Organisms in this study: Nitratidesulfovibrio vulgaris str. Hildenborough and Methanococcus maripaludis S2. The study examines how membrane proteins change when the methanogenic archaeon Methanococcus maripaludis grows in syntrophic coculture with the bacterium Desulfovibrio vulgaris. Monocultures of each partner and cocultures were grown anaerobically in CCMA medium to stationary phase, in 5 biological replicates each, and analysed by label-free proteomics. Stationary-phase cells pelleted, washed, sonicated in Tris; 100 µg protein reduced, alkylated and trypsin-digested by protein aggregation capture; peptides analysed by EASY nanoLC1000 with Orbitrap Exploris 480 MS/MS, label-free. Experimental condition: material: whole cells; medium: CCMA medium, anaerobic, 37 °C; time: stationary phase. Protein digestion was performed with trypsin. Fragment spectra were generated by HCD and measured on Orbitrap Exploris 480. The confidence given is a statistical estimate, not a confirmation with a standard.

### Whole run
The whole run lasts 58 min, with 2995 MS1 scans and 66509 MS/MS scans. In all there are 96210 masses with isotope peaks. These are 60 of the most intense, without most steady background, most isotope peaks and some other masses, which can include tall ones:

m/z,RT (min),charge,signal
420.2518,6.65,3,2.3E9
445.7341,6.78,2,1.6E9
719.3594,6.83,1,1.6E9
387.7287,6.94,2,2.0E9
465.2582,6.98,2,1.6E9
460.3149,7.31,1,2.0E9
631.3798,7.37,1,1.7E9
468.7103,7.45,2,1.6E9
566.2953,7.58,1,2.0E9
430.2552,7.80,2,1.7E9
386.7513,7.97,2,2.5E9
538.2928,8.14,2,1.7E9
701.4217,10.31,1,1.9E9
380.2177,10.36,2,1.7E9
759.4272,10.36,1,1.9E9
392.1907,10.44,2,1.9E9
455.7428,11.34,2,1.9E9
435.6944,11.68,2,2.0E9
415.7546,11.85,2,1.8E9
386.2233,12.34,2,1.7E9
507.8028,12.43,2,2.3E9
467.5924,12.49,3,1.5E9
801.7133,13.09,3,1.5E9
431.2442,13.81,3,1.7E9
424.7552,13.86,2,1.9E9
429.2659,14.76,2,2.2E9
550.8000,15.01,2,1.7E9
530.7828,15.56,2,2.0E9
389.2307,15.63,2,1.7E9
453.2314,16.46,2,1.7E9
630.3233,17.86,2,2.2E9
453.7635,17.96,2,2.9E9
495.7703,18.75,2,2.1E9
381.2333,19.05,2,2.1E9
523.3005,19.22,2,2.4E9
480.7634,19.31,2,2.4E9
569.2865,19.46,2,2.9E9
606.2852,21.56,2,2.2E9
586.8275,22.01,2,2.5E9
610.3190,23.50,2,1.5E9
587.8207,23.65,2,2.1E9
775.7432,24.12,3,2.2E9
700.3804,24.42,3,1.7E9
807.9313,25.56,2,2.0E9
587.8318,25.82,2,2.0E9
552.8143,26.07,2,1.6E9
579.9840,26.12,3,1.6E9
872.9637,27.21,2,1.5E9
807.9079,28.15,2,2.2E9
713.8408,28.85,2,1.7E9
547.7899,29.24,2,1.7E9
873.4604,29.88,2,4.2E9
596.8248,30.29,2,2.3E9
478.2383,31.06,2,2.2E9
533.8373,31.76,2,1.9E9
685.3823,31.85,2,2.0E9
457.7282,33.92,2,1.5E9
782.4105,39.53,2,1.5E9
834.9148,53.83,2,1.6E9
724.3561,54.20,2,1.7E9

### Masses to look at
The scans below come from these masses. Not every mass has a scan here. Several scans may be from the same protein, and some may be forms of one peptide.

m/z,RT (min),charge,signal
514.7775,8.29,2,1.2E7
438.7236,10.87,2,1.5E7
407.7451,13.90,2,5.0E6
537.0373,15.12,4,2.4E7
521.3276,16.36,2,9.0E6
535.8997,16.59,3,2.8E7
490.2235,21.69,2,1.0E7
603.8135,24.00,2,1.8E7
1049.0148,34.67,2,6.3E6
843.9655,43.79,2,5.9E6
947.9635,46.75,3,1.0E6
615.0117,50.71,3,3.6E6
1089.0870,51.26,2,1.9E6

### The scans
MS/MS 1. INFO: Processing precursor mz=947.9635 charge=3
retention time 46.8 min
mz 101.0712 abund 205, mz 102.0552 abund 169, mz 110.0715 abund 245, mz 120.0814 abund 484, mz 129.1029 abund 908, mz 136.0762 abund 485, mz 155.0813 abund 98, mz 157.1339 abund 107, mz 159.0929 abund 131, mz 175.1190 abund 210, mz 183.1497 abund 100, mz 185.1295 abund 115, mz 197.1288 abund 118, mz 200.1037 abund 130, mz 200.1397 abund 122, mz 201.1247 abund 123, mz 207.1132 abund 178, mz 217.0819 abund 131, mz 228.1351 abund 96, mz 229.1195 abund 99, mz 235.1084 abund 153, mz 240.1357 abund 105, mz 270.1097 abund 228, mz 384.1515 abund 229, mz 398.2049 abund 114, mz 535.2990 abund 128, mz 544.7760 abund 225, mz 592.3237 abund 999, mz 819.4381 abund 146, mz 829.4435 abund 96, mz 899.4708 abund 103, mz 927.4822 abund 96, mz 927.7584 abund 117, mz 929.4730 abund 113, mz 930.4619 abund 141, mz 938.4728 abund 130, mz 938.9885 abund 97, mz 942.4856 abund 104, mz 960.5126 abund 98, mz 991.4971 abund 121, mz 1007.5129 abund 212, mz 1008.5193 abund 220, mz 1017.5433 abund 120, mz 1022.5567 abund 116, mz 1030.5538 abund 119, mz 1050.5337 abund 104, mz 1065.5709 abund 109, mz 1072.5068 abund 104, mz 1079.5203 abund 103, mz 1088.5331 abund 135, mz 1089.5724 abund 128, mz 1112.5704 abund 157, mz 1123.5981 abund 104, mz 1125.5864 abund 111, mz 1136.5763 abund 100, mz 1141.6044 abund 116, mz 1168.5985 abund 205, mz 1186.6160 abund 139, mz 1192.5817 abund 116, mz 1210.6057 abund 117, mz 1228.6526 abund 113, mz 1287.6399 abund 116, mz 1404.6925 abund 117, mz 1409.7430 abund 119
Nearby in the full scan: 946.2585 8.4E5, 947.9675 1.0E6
Matched peaks: no assignments
Candidate sequences: no confident match

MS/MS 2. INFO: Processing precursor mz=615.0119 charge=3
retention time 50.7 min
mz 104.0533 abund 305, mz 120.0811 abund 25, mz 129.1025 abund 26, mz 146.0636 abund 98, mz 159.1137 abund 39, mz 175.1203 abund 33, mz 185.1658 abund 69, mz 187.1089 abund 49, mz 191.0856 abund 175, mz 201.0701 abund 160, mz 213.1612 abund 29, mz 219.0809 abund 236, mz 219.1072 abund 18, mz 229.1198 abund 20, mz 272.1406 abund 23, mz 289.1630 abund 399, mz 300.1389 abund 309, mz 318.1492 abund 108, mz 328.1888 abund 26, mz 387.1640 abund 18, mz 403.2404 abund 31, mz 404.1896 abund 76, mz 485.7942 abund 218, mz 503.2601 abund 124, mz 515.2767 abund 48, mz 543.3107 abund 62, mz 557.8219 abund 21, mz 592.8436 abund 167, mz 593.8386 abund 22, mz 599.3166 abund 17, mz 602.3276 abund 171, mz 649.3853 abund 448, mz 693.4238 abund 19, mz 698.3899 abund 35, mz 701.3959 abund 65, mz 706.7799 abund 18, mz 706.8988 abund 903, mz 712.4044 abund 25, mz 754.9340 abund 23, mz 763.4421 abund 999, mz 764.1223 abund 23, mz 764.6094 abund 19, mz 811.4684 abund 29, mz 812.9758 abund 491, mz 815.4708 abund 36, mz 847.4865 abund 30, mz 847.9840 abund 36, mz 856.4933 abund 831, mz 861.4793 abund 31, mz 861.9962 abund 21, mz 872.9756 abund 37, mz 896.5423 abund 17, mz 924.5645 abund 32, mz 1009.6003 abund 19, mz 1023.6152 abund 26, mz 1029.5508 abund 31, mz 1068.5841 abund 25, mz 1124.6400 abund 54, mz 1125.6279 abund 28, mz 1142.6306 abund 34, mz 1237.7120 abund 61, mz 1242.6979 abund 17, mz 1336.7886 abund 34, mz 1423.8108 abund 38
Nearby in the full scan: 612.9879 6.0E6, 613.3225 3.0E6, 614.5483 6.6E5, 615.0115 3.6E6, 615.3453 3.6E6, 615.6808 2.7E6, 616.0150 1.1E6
Matched peaks:
- y1, 175.12
- y3, 289.16
- y4, 404.19
- y5, 503.26
- y6, 602.33
- y7, 701.40
- y9 2+, 485.79
- y10 2+, 543.31
- y11 2+, 592.84
- y12 2+, 649.39
- y13 2+, 706.90
- y14 2+, 763.44
- y15 2+, 812.98
- y16 2+, 856.49
- b2, 219.08
- b3, 318.15
- b9, 1029.55
- b9 2+, 515.28
- b10, 1142.63
- y4-NH3, 387.16
- y10-NH3, 1068.58
- y13-NH3 2+, 698.39
- y14-NH3 2+, 754.93
- y16-H2O 2+, 847.49
- y16-NH3 2+, 847.98
- b2-H2O, 201.07
- b3-H2O, 300.14
- a2, 191.09
- int(SV-CO), 159.11
- int(VI-CO), 185.17
- int(SV), 187.11
- int(VI), 213.16
- int(ID), 229.12
- int(VID), 328.19
- immonium M, 104.05
Candidate sequences: {"MSVIDLVDRLVVVDGGR": "high"}
Protein: ABC transporter, ATP-binding protein/permease protein (DVU_1017, Q72DB2, Nitratidesulfovibrio vulgaris)

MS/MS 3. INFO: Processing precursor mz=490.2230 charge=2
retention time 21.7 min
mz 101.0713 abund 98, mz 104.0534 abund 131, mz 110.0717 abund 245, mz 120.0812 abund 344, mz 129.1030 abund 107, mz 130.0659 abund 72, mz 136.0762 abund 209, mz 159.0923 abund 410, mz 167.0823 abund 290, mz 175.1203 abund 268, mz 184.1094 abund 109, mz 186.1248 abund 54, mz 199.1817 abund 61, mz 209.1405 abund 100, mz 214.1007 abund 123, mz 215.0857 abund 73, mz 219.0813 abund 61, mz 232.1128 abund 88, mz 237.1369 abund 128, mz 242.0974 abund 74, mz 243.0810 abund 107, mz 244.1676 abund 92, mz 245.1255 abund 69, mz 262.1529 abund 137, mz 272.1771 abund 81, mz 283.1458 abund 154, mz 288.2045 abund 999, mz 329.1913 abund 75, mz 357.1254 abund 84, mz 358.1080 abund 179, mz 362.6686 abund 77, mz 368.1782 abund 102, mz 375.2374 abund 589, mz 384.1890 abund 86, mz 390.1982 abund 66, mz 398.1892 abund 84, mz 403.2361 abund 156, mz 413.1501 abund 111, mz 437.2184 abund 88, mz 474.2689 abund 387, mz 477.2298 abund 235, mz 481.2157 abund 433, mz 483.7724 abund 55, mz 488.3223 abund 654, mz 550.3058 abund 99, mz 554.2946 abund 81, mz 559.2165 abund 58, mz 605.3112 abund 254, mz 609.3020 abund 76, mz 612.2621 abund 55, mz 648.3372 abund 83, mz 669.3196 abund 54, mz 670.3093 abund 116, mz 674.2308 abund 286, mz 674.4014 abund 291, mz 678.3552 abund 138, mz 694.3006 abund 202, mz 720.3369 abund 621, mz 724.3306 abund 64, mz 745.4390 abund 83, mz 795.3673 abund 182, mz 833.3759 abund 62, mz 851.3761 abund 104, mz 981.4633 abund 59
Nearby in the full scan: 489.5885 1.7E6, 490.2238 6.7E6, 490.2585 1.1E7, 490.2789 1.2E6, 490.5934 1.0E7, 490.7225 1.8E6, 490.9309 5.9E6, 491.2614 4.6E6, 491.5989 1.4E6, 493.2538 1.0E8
Matched peaks:
- y1, 175.12
- y2, 288.20
- y3, 403.24
- y4, 474.27
- y5, 605.31
- y6, 720.34
- y7, 851.38
- y7-H2O, 833.38
- b2-H2O, 242.10
- b2-NH3, 243.08
- b3-H2O, 357.13
- b3-NH3, 358.11
- b6-H2O, 674.23
- a1, 101.07
- a2, 232.11
- precursor-H2O 2+, 481.22
- immonium M, 104.05
Candidate sequences: {"QMDMADLR": "high"}
Protein: ABC transporter, ATP-binding protein/permease protein (DVU_1017, Q72DB2, Nitratidesulfovibrio vulgaris)
Probably mixed in: HVKDEDAWILSR, 3+, precursor 490.26. Ions: b2 237.14, y2 262.15, y3 375.24, y4 488.32, b5 609.30, y5 674.40, b6 724.33, y6 745.44, b7 795.37

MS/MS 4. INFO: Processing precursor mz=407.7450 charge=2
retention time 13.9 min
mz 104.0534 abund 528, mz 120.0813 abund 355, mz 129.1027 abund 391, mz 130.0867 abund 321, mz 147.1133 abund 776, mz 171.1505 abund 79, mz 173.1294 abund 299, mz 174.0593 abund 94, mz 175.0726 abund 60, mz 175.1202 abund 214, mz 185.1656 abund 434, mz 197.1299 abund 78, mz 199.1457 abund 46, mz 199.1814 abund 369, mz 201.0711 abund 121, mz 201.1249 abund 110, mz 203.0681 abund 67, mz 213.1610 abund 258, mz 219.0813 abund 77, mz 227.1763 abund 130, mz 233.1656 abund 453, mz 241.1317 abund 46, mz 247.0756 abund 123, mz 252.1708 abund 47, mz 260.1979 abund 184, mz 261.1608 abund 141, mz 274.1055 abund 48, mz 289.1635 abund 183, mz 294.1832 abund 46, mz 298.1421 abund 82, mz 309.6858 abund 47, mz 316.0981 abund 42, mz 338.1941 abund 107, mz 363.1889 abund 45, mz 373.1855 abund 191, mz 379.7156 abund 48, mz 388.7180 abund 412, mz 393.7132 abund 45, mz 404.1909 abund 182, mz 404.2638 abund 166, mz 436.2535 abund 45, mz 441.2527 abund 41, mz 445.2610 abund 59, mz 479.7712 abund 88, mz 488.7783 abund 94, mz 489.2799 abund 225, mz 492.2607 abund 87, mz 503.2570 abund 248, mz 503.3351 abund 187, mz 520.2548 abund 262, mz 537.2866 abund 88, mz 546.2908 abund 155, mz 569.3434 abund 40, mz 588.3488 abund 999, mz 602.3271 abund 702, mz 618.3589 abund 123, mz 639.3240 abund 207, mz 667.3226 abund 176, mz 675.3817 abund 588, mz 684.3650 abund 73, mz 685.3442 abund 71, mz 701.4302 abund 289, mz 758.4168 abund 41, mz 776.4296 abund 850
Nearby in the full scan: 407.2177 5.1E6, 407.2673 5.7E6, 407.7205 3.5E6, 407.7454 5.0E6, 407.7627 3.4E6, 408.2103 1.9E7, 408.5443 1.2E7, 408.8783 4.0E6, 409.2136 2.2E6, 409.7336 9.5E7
Against scan 2, this peptide measures about 1028.54 Da lighter. Shared peaks include scan 2's y1, y3, y4, y5 and y6.
Matched peaks:
- y1, 175.12
- y3, 289.16
- y4, 404.19
- y5, 503.26
- y6, 602.33
- b2, 213.16
- y7-NH3, 684.37
- a2, 185.17
Candidate sequences: {"LVVVDGGR": "fairly high"}
Protein: ABC transporter, ATP-binding protein/permease protein (DVU_1017, Q72DB2, Nitratidesulfovibrio vulgaris)
Probably mixed in: MDSLTGDVTKR, 3+, precursor 408.21. Ions: b2 247.08, y3 404.26, y4 503.34, y5 618.36, y6 675.38, y7 776.43

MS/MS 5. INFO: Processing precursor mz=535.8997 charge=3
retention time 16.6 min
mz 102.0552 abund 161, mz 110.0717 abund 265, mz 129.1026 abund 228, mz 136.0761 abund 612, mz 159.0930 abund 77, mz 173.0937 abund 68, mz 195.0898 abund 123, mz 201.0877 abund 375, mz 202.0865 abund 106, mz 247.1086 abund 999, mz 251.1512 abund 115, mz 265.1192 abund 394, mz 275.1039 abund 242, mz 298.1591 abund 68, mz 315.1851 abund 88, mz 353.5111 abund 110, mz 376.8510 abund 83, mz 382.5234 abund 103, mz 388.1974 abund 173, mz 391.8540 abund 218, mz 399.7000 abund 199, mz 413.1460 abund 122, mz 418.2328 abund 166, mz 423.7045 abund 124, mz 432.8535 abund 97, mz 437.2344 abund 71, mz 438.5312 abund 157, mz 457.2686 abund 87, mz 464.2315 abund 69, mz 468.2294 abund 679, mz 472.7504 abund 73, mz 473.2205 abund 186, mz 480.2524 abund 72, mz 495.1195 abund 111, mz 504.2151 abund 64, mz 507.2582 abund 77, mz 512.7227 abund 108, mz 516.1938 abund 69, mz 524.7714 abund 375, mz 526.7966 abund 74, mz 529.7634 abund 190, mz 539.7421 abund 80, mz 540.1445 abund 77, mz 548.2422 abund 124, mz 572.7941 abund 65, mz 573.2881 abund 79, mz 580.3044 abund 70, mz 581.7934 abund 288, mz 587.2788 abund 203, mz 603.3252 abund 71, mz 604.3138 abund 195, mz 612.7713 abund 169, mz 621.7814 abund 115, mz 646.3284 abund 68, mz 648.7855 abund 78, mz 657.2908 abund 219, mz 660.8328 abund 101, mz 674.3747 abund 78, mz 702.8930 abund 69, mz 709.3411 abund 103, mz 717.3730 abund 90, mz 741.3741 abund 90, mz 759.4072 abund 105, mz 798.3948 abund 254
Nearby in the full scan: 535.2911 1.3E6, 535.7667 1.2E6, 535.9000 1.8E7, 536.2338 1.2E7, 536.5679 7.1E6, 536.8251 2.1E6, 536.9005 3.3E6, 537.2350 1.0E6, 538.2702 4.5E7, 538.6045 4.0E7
Matched peaks: no assignments
Candidate sequences: no reliable match

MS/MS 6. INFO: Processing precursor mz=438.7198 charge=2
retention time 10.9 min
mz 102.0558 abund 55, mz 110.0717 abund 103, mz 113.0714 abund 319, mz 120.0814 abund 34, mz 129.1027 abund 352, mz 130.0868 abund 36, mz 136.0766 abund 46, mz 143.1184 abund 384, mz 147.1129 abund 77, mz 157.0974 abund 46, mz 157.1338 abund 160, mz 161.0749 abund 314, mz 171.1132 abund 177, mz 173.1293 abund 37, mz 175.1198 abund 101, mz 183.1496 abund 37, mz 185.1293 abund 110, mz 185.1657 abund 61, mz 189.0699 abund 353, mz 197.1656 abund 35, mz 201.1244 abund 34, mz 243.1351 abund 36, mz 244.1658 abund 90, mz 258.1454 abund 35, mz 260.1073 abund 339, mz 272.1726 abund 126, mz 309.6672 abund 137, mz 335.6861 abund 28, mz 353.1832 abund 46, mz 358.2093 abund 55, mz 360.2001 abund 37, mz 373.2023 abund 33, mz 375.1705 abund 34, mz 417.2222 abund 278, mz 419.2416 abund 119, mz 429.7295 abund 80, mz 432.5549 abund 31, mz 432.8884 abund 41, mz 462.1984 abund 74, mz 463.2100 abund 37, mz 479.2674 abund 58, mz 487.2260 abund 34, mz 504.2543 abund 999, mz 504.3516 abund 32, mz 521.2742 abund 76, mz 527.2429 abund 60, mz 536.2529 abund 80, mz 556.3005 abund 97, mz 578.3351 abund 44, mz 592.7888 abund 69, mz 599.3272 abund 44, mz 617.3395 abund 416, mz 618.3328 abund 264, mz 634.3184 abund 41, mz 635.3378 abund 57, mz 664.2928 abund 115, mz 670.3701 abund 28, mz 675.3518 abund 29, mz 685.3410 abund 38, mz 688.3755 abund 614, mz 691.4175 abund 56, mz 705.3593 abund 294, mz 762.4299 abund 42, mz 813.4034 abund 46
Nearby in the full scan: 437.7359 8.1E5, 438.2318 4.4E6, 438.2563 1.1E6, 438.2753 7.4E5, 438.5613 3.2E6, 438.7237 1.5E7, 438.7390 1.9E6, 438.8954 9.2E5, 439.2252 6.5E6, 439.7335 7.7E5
Matched peaks:
- y1, 175.12
- y3, 360.20
- y4, 417.22
- y5, 504.25
- y6, 617.34
- y7, 688.38
- b2, 189.07
- b3, 260.11
- y5-NH3, 487.23
- y6-H2O, 599.33
- y7-H2O, 670.37
- y7-H2O 2+, 335.69
- a2, 161.07
- int(AL-CO), 157.13
- int(LS-CO), 173.13
- int(AL), 185.13
- int(LS), 201.12
- int(LSG), 258.15
Candidate sequences: {"GMALSGGQR": "fairly high"}
Protein: ABC transporter, ATP-binding protein/permease protein (DVU_1017, Q72DB2, Nitratidesulfovibrio vulgaris)

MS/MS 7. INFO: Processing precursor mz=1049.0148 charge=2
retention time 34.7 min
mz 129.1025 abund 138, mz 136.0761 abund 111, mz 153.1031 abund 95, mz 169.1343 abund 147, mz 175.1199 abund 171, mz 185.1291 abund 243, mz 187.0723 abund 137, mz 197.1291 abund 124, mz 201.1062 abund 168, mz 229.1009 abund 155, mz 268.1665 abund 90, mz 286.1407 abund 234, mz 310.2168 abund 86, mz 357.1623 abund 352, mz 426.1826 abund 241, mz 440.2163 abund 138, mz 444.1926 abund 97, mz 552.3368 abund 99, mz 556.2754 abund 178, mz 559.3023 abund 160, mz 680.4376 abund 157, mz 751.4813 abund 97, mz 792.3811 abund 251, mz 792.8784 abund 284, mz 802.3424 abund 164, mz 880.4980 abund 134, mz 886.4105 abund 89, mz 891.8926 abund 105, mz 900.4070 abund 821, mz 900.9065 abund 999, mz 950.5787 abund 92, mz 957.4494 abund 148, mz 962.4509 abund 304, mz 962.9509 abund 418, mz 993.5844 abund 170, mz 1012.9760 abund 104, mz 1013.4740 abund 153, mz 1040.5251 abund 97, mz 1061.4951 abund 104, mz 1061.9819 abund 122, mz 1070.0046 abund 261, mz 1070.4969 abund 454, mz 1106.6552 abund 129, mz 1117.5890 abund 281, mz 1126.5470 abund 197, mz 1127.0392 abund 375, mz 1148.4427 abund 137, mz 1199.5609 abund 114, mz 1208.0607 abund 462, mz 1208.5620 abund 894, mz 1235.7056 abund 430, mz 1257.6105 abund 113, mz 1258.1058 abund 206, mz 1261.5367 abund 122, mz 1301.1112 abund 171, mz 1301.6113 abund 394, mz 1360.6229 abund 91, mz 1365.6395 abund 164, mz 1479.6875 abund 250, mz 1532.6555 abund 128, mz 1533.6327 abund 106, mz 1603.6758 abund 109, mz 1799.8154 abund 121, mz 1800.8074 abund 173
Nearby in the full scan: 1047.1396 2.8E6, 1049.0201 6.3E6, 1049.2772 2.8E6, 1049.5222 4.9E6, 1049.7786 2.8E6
Matched peaks: no assignments
Candidate sequences: no peptide assigned
Seems to contain ions of: DAVAQAKPVLLEPMQSVYINTPQDYMGDGMKEINNRR, 4+, precursor 1048.78. Ions: y1 175.12, b2 187.07, b3 286.14, b6 556.28, y4 559.30, b11 1106.66, y9 1117.59, b12 1235.71

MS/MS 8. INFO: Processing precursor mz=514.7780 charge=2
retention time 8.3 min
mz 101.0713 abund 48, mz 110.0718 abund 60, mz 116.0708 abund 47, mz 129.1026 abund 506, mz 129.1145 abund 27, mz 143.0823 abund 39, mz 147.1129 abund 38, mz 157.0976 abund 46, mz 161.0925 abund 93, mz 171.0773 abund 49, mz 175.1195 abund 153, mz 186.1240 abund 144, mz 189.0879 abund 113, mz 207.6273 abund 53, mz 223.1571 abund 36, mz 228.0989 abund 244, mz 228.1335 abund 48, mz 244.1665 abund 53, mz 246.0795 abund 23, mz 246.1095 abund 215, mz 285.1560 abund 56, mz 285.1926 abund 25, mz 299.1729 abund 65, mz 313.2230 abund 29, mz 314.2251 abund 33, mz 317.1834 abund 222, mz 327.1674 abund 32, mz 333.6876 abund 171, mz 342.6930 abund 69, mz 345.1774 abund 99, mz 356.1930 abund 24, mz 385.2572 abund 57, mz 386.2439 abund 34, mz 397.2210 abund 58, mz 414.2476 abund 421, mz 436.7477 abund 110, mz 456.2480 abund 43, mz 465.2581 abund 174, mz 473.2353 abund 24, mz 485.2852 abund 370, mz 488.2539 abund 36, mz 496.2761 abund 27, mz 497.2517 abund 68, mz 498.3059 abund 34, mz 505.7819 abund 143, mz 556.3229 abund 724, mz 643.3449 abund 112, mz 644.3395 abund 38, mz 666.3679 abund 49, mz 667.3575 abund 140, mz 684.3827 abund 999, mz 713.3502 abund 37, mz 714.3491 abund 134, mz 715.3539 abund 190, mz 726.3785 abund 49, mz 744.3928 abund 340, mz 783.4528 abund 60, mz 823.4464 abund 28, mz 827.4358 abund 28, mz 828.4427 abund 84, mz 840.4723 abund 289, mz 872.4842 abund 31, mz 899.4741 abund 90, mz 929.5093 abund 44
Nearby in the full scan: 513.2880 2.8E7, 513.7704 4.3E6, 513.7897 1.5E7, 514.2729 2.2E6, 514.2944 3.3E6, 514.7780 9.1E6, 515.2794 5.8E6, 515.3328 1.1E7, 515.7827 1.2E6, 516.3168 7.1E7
Matched peaks:
- y1, 175.12
- y4, 414.25
- y5, 485.29
- y6, 556.32
- y7, 684.38
- y7 2+, 342.69
- y8, 783.45
- y9, 840.47
- b2, 189.09
- b3, 246.11
- b4, 345.18
- b5, 473.24
- y4-NH3, 397.22
- y7-NH3, 667.36
- y9-NH3, 823.45
- b2-H2O, 171.08
- b3-H2O, 228.10
- b4-H2O, 327.17
- a2, 161.09
- a4, 317.18
- int(GV-CO), 129.10
- int(AA), 143.08
- int(GV), 157.10
- int(VQ), 228.13
- int(GVQ), 285.16
- int(VQA), 299.17
- int(GVQA), 356.19
- immonium Q, 101.07
- immonium R, 129.11
Candidate sequences: {"STGVQAAPAAR": "fairly high"}
Protein: ABC transporter, ATP-binding protein/permease protein (DVU_1017, Q72DB2, Nitratidesulfovibrio vulgaris)

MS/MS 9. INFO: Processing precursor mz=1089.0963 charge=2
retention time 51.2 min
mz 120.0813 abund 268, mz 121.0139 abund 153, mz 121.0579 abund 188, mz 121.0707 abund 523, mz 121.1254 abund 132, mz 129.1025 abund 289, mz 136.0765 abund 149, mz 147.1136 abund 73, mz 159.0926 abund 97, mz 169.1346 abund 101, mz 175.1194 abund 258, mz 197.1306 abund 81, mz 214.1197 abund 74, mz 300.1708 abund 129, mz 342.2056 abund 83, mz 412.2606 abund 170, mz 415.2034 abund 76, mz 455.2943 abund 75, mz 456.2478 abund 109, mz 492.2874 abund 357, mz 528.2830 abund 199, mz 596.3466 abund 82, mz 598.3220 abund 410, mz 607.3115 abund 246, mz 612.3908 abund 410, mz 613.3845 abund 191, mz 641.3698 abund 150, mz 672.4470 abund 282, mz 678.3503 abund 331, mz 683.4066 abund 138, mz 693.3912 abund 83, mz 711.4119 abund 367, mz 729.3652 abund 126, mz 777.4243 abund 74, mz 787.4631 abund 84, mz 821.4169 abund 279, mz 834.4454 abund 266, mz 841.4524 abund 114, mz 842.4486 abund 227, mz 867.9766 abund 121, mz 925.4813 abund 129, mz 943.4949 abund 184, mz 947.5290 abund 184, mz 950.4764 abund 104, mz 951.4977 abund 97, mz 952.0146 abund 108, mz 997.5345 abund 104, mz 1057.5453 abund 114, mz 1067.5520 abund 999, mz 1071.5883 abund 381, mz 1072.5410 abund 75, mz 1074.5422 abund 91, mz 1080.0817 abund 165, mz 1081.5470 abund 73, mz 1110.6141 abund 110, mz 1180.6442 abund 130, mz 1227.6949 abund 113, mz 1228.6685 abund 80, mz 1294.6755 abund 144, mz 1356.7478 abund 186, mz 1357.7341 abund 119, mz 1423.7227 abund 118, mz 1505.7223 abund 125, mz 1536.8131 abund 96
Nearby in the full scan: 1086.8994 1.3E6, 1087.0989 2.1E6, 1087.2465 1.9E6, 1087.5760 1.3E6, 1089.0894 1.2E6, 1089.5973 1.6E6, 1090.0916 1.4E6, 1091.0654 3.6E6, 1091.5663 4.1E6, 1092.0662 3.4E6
Matched peaks:
- y1, 175.12
- y6, 612.39
- y9, 841.45
- y11, 1067.55
- y12, 1180.64
- y13, 1294.68
- y14, 1423.72
- y15, 1536.81
- b2, 300.17
- b4, 528.28
- b5, 641.37
- b8, 997.53
- b9, 1110.61
- precursor-H2O 2+, 1080.08
- int(LDI), 342.21
- immonium W, 159.09
Candidate sequences: {"LWLDILENLPEGGDPVAAVR": "high"}
Protein: Uncharacterized protein (DVU_1187, Q72CU6, Nitratidesulfovibrio vulgaris)

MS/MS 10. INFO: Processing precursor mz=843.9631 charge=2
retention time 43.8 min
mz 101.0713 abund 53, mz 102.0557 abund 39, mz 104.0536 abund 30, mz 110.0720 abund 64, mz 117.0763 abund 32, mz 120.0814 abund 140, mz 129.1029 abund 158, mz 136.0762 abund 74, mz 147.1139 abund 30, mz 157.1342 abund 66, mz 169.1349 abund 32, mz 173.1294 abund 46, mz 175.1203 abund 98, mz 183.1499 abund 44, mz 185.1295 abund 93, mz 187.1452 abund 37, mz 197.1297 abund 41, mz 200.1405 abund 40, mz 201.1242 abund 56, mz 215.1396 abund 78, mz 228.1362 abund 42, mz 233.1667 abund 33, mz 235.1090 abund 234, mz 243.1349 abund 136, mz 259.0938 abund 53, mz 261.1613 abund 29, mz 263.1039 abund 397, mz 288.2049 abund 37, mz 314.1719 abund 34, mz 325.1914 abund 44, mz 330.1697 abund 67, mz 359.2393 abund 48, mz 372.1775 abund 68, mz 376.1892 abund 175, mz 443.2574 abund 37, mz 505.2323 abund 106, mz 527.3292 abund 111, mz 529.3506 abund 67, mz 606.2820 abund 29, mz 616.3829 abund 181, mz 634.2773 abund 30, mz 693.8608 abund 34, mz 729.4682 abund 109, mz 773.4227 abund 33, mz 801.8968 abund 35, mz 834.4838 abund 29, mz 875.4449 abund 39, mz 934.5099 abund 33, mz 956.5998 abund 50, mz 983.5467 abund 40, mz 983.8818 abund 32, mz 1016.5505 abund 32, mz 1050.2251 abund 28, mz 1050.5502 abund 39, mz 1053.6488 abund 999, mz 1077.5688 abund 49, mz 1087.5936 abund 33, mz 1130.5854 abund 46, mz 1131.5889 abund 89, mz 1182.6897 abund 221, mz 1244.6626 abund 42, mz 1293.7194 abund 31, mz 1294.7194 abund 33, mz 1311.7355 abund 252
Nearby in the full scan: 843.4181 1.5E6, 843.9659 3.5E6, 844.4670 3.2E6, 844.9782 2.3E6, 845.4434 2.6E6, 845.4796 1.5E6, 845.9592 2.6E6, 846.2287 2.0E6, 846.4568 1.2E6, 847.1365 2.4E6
Matched peaks:
- y1, 175.12
- y2, 288.20
- y3, 359.24
- y5, 529.35
- y6, 616.38
- y7, 729.47
- y9, 956.60
- y10, 1053.65
- y10 2+, 527.33
- y11, 1182.69
- y12, 1311.74
- b2, 263.10
- b3, 376.19
- b4, 505.23
- b5, 634.28
- y12-H2O, 1293.72
- y12-NH3, 1294.72
- a2, 235.11
- a5, 606.28
- int(LA-CO), 157.13
- int(LS-CO), 173.13
- int(LA), 185.13
- int(LN-CO), 200.14
- int(LS), 201.12
- int(IE-CO), 215.14
- int(LN), 228.14
- int(FI-CO), 233.17
- int(IE), 243.13
- int(EE), 259.09
- int(FI), 261.16
- int(PLN), 325.19
- int(IEE), 372.18
- immonium E, 102.06
- immonium F, 120.08
Candidate sequences: {"DFIEEPLNLSGLAIR": "high"}
Protein: tRNA modification GTPase MnmE (mnmE, Q72D51, Nitratidesulfovibrio vulgaris)

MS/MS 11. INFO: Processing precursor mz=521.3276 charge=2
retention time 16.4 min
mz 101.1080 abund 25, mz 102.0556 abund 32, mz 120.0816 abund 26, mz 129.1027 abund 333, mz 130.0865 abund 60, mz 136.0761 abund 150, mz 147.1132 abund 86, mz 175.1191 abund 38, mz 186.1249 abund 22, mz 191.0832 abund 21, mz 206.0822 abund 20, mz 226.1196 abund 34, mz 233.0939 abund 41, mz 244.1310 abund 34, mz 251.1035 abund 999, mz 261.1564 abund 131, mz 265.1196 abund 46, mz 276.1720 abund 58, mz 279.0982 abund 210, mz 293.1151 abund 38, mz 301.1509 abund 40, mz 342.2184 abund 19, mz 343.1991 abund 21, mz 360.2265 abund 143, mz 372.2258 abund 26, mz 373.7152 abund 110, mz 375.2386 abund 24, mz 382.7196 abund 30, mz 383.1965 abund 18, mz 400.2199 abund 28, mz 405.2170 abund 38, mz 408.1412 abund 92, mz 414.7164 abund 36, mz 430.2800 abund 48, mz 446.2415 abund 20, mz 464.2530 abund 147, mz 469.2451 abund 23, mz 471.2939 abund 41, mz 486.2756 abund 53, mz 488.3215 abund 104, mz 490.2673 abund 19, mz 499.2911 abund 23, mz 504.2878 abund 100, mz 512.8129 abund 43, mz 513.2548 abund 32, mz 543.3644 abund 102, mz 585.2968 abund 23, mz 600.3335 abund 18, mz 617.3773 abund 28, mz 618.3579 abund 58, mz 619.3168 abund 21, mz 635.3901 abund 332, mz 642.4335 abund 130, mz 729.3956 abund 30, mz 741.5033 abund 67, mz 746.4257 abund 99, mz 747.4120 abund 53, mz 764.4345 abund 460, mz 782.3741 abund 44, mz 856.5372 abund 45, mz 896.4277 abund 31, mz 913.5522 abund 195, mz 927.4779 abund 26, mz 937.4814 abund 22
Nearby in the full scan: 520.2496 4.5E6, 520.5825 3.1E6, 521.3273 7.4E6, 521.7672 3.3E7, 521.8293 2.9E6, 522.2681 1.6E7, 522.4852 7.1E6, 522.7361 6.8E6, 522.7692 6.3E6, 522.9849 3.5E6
Matched peaks:
- y1, 175.12
- y4, 430.28
- y5, 543.36
- y6, 642.43
- y7, 741.50
- y8, 856.54
- y9, 913.55
- b2, 186.12
- b3, 301.15
- b4, 400.22
- b5, 499.29
- b4-NH3, 383.20
- a1, 101.11
- a4, 372.23
- a5, 471.29
- precursor-NH3 2+, 512.81
Candidate sequences: {"KGDVVLVVGR": "high"}
Protein: OB domain-containing protein (MMP0120, Q6M0Z8, Methanococcus maripaludis)
Probably mixed in: DYEFKVNK, 2+, precursor 521.77. Ions: y1 147.11, y2 261.16, b2 279.10, y3 360.23, b3 408.14, y4 488.32, y5 635.39, y6 764.43, b6 782.37

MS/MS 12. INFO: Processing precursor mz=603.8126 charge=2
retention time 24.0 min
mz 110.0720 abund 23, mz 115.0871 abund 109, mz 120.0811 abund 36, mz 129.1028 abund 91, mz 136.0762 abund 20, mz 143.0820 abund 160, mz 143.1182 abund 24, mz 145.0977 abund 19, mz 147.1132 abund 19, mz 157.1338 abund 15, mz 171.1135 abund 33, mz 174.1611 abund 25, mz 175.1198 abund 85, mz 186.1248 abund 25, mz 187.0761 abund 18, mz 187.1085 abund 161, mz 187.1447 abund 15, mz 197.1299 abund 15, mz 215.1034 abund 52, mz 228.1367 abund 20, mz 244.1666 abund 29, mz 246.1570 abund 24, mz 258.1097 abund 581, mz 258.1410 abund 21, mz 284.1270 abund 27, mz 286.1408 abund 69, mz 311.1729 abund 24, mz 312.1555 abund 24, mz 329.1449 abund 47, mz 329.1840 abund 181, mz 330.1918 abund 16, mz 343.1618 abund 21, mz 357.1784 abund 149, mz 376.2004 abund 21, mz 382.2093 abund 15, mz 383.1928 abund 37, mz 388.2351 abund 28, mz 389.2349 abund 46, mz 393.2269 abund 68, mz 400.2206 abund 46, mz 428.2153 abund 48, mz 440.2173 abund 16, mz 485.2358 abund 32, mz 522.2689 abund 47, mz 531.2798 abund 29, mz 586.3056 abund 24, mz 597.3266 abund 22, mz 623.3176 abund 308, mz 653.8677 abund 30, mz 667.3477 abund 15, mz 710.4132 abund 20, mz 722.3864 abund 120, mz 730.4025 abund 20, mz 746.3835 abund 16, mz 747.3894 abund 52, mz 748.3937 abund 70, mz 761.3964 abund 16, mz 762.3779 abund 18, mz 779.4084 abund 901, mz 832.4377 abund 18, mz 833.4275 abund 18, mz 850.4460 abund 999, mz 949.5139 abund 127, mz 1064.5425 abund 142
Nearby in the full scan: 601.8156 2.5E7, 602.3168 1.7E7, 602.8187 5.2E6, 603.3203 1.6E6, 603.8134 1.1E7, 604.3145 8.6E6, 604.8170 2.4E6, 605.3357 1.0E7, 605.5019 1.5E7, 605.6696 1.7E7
Matched peaks:
- y1, 175.12
- y2, 246.16
- y3, 393.23
- y4, 522.27
- y5, 623.32
- y6, 722.39
- y7, 779.41
- y8, 850.45
- y9, 949.51
- y10, 1064.54
- b2, 143.08
- b3, 258.11
- b4, 357.18
- b5, 428.22
- b6, 485.24
- y3-NH3, 376.20
- y7-H2O, 761.40
- y7-NH3, 762.38
- y8-H2O, 832.44
- b8-H2O, 667.35
- a2, 115.09
- a4, 329.18
- a5, 400.22
- int(VA-CO), 143.12
- int(VA), 171.11
- int(DV-CO), 187.11
- int(DV), 215.10
- int(VAG), 228.14
- int(ADV), 286.14
- int(DVAG), 343.16
- immonium F, 120.08
Candidate sequences: {"AADVAGVTEFAR": "high"}
Protein: ABC transporter, ATP-binding protein/permease protein (DVU_1017, Q72DB2, Nitratidesulfovibrio vulgaris)

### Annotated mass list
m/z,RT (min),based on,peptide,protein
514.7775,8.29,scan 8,STGVQAAPAAR,"ABC transporter, ATP-binding protein/permease protein (Q72DB2)"
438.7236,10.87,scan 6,GMALSGGQR,"ABC transporter, ATP-binding protein/permease protein (Q72DB2)"
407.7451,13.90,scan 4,LVVVDGGR,"ABC transporter, ATP-binding protein/permease protein (Q72DB2)"
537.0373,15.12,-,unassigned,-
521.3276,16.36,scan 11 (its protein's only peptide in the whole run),KGDVVLVVGR,OB domain-containing protein (Q6M0Z8) (rests on one peptide)
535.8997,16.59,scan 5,unassigned,-
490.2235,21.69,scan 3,QMDMADLR,"ABC transporter, ATP-binding protein/permease protein (Q72DB2)"
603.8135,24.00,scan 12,AADVAGVTEFAR,"ABC transporter, ATP-binding protein/permease protein (Q72DB2)"
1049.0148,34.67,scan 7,unassigned,-
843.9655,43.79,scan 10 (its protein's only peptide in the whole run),DFIEEPLNLSGLAIR,mnmE (rests on one peptide)
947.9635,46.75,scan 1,unassigned,-
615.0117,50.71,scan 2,MSVIDLVDRLVVVDGGR,"ABC transporter, ATP-binding protein/permease protein (Q72DB2)"
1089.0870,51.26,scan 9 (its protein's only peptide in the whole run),LWLDILENLPEGGDPVAAVR,Uncharacterized protein (Q72CU6) (rests on one peptide)

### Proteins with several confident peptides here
- Scans 2, 3, 4, 6, 8 and 12: 6 peptides of ABC transporter, ATP-binding protein/permease protein (DVU_1017, Q72DB2, Nitratidesulfovibrio vulgaris). These scans cover residues 591-598, 634-645, 659-667, 720-736 and 752-762 of its 776 residues.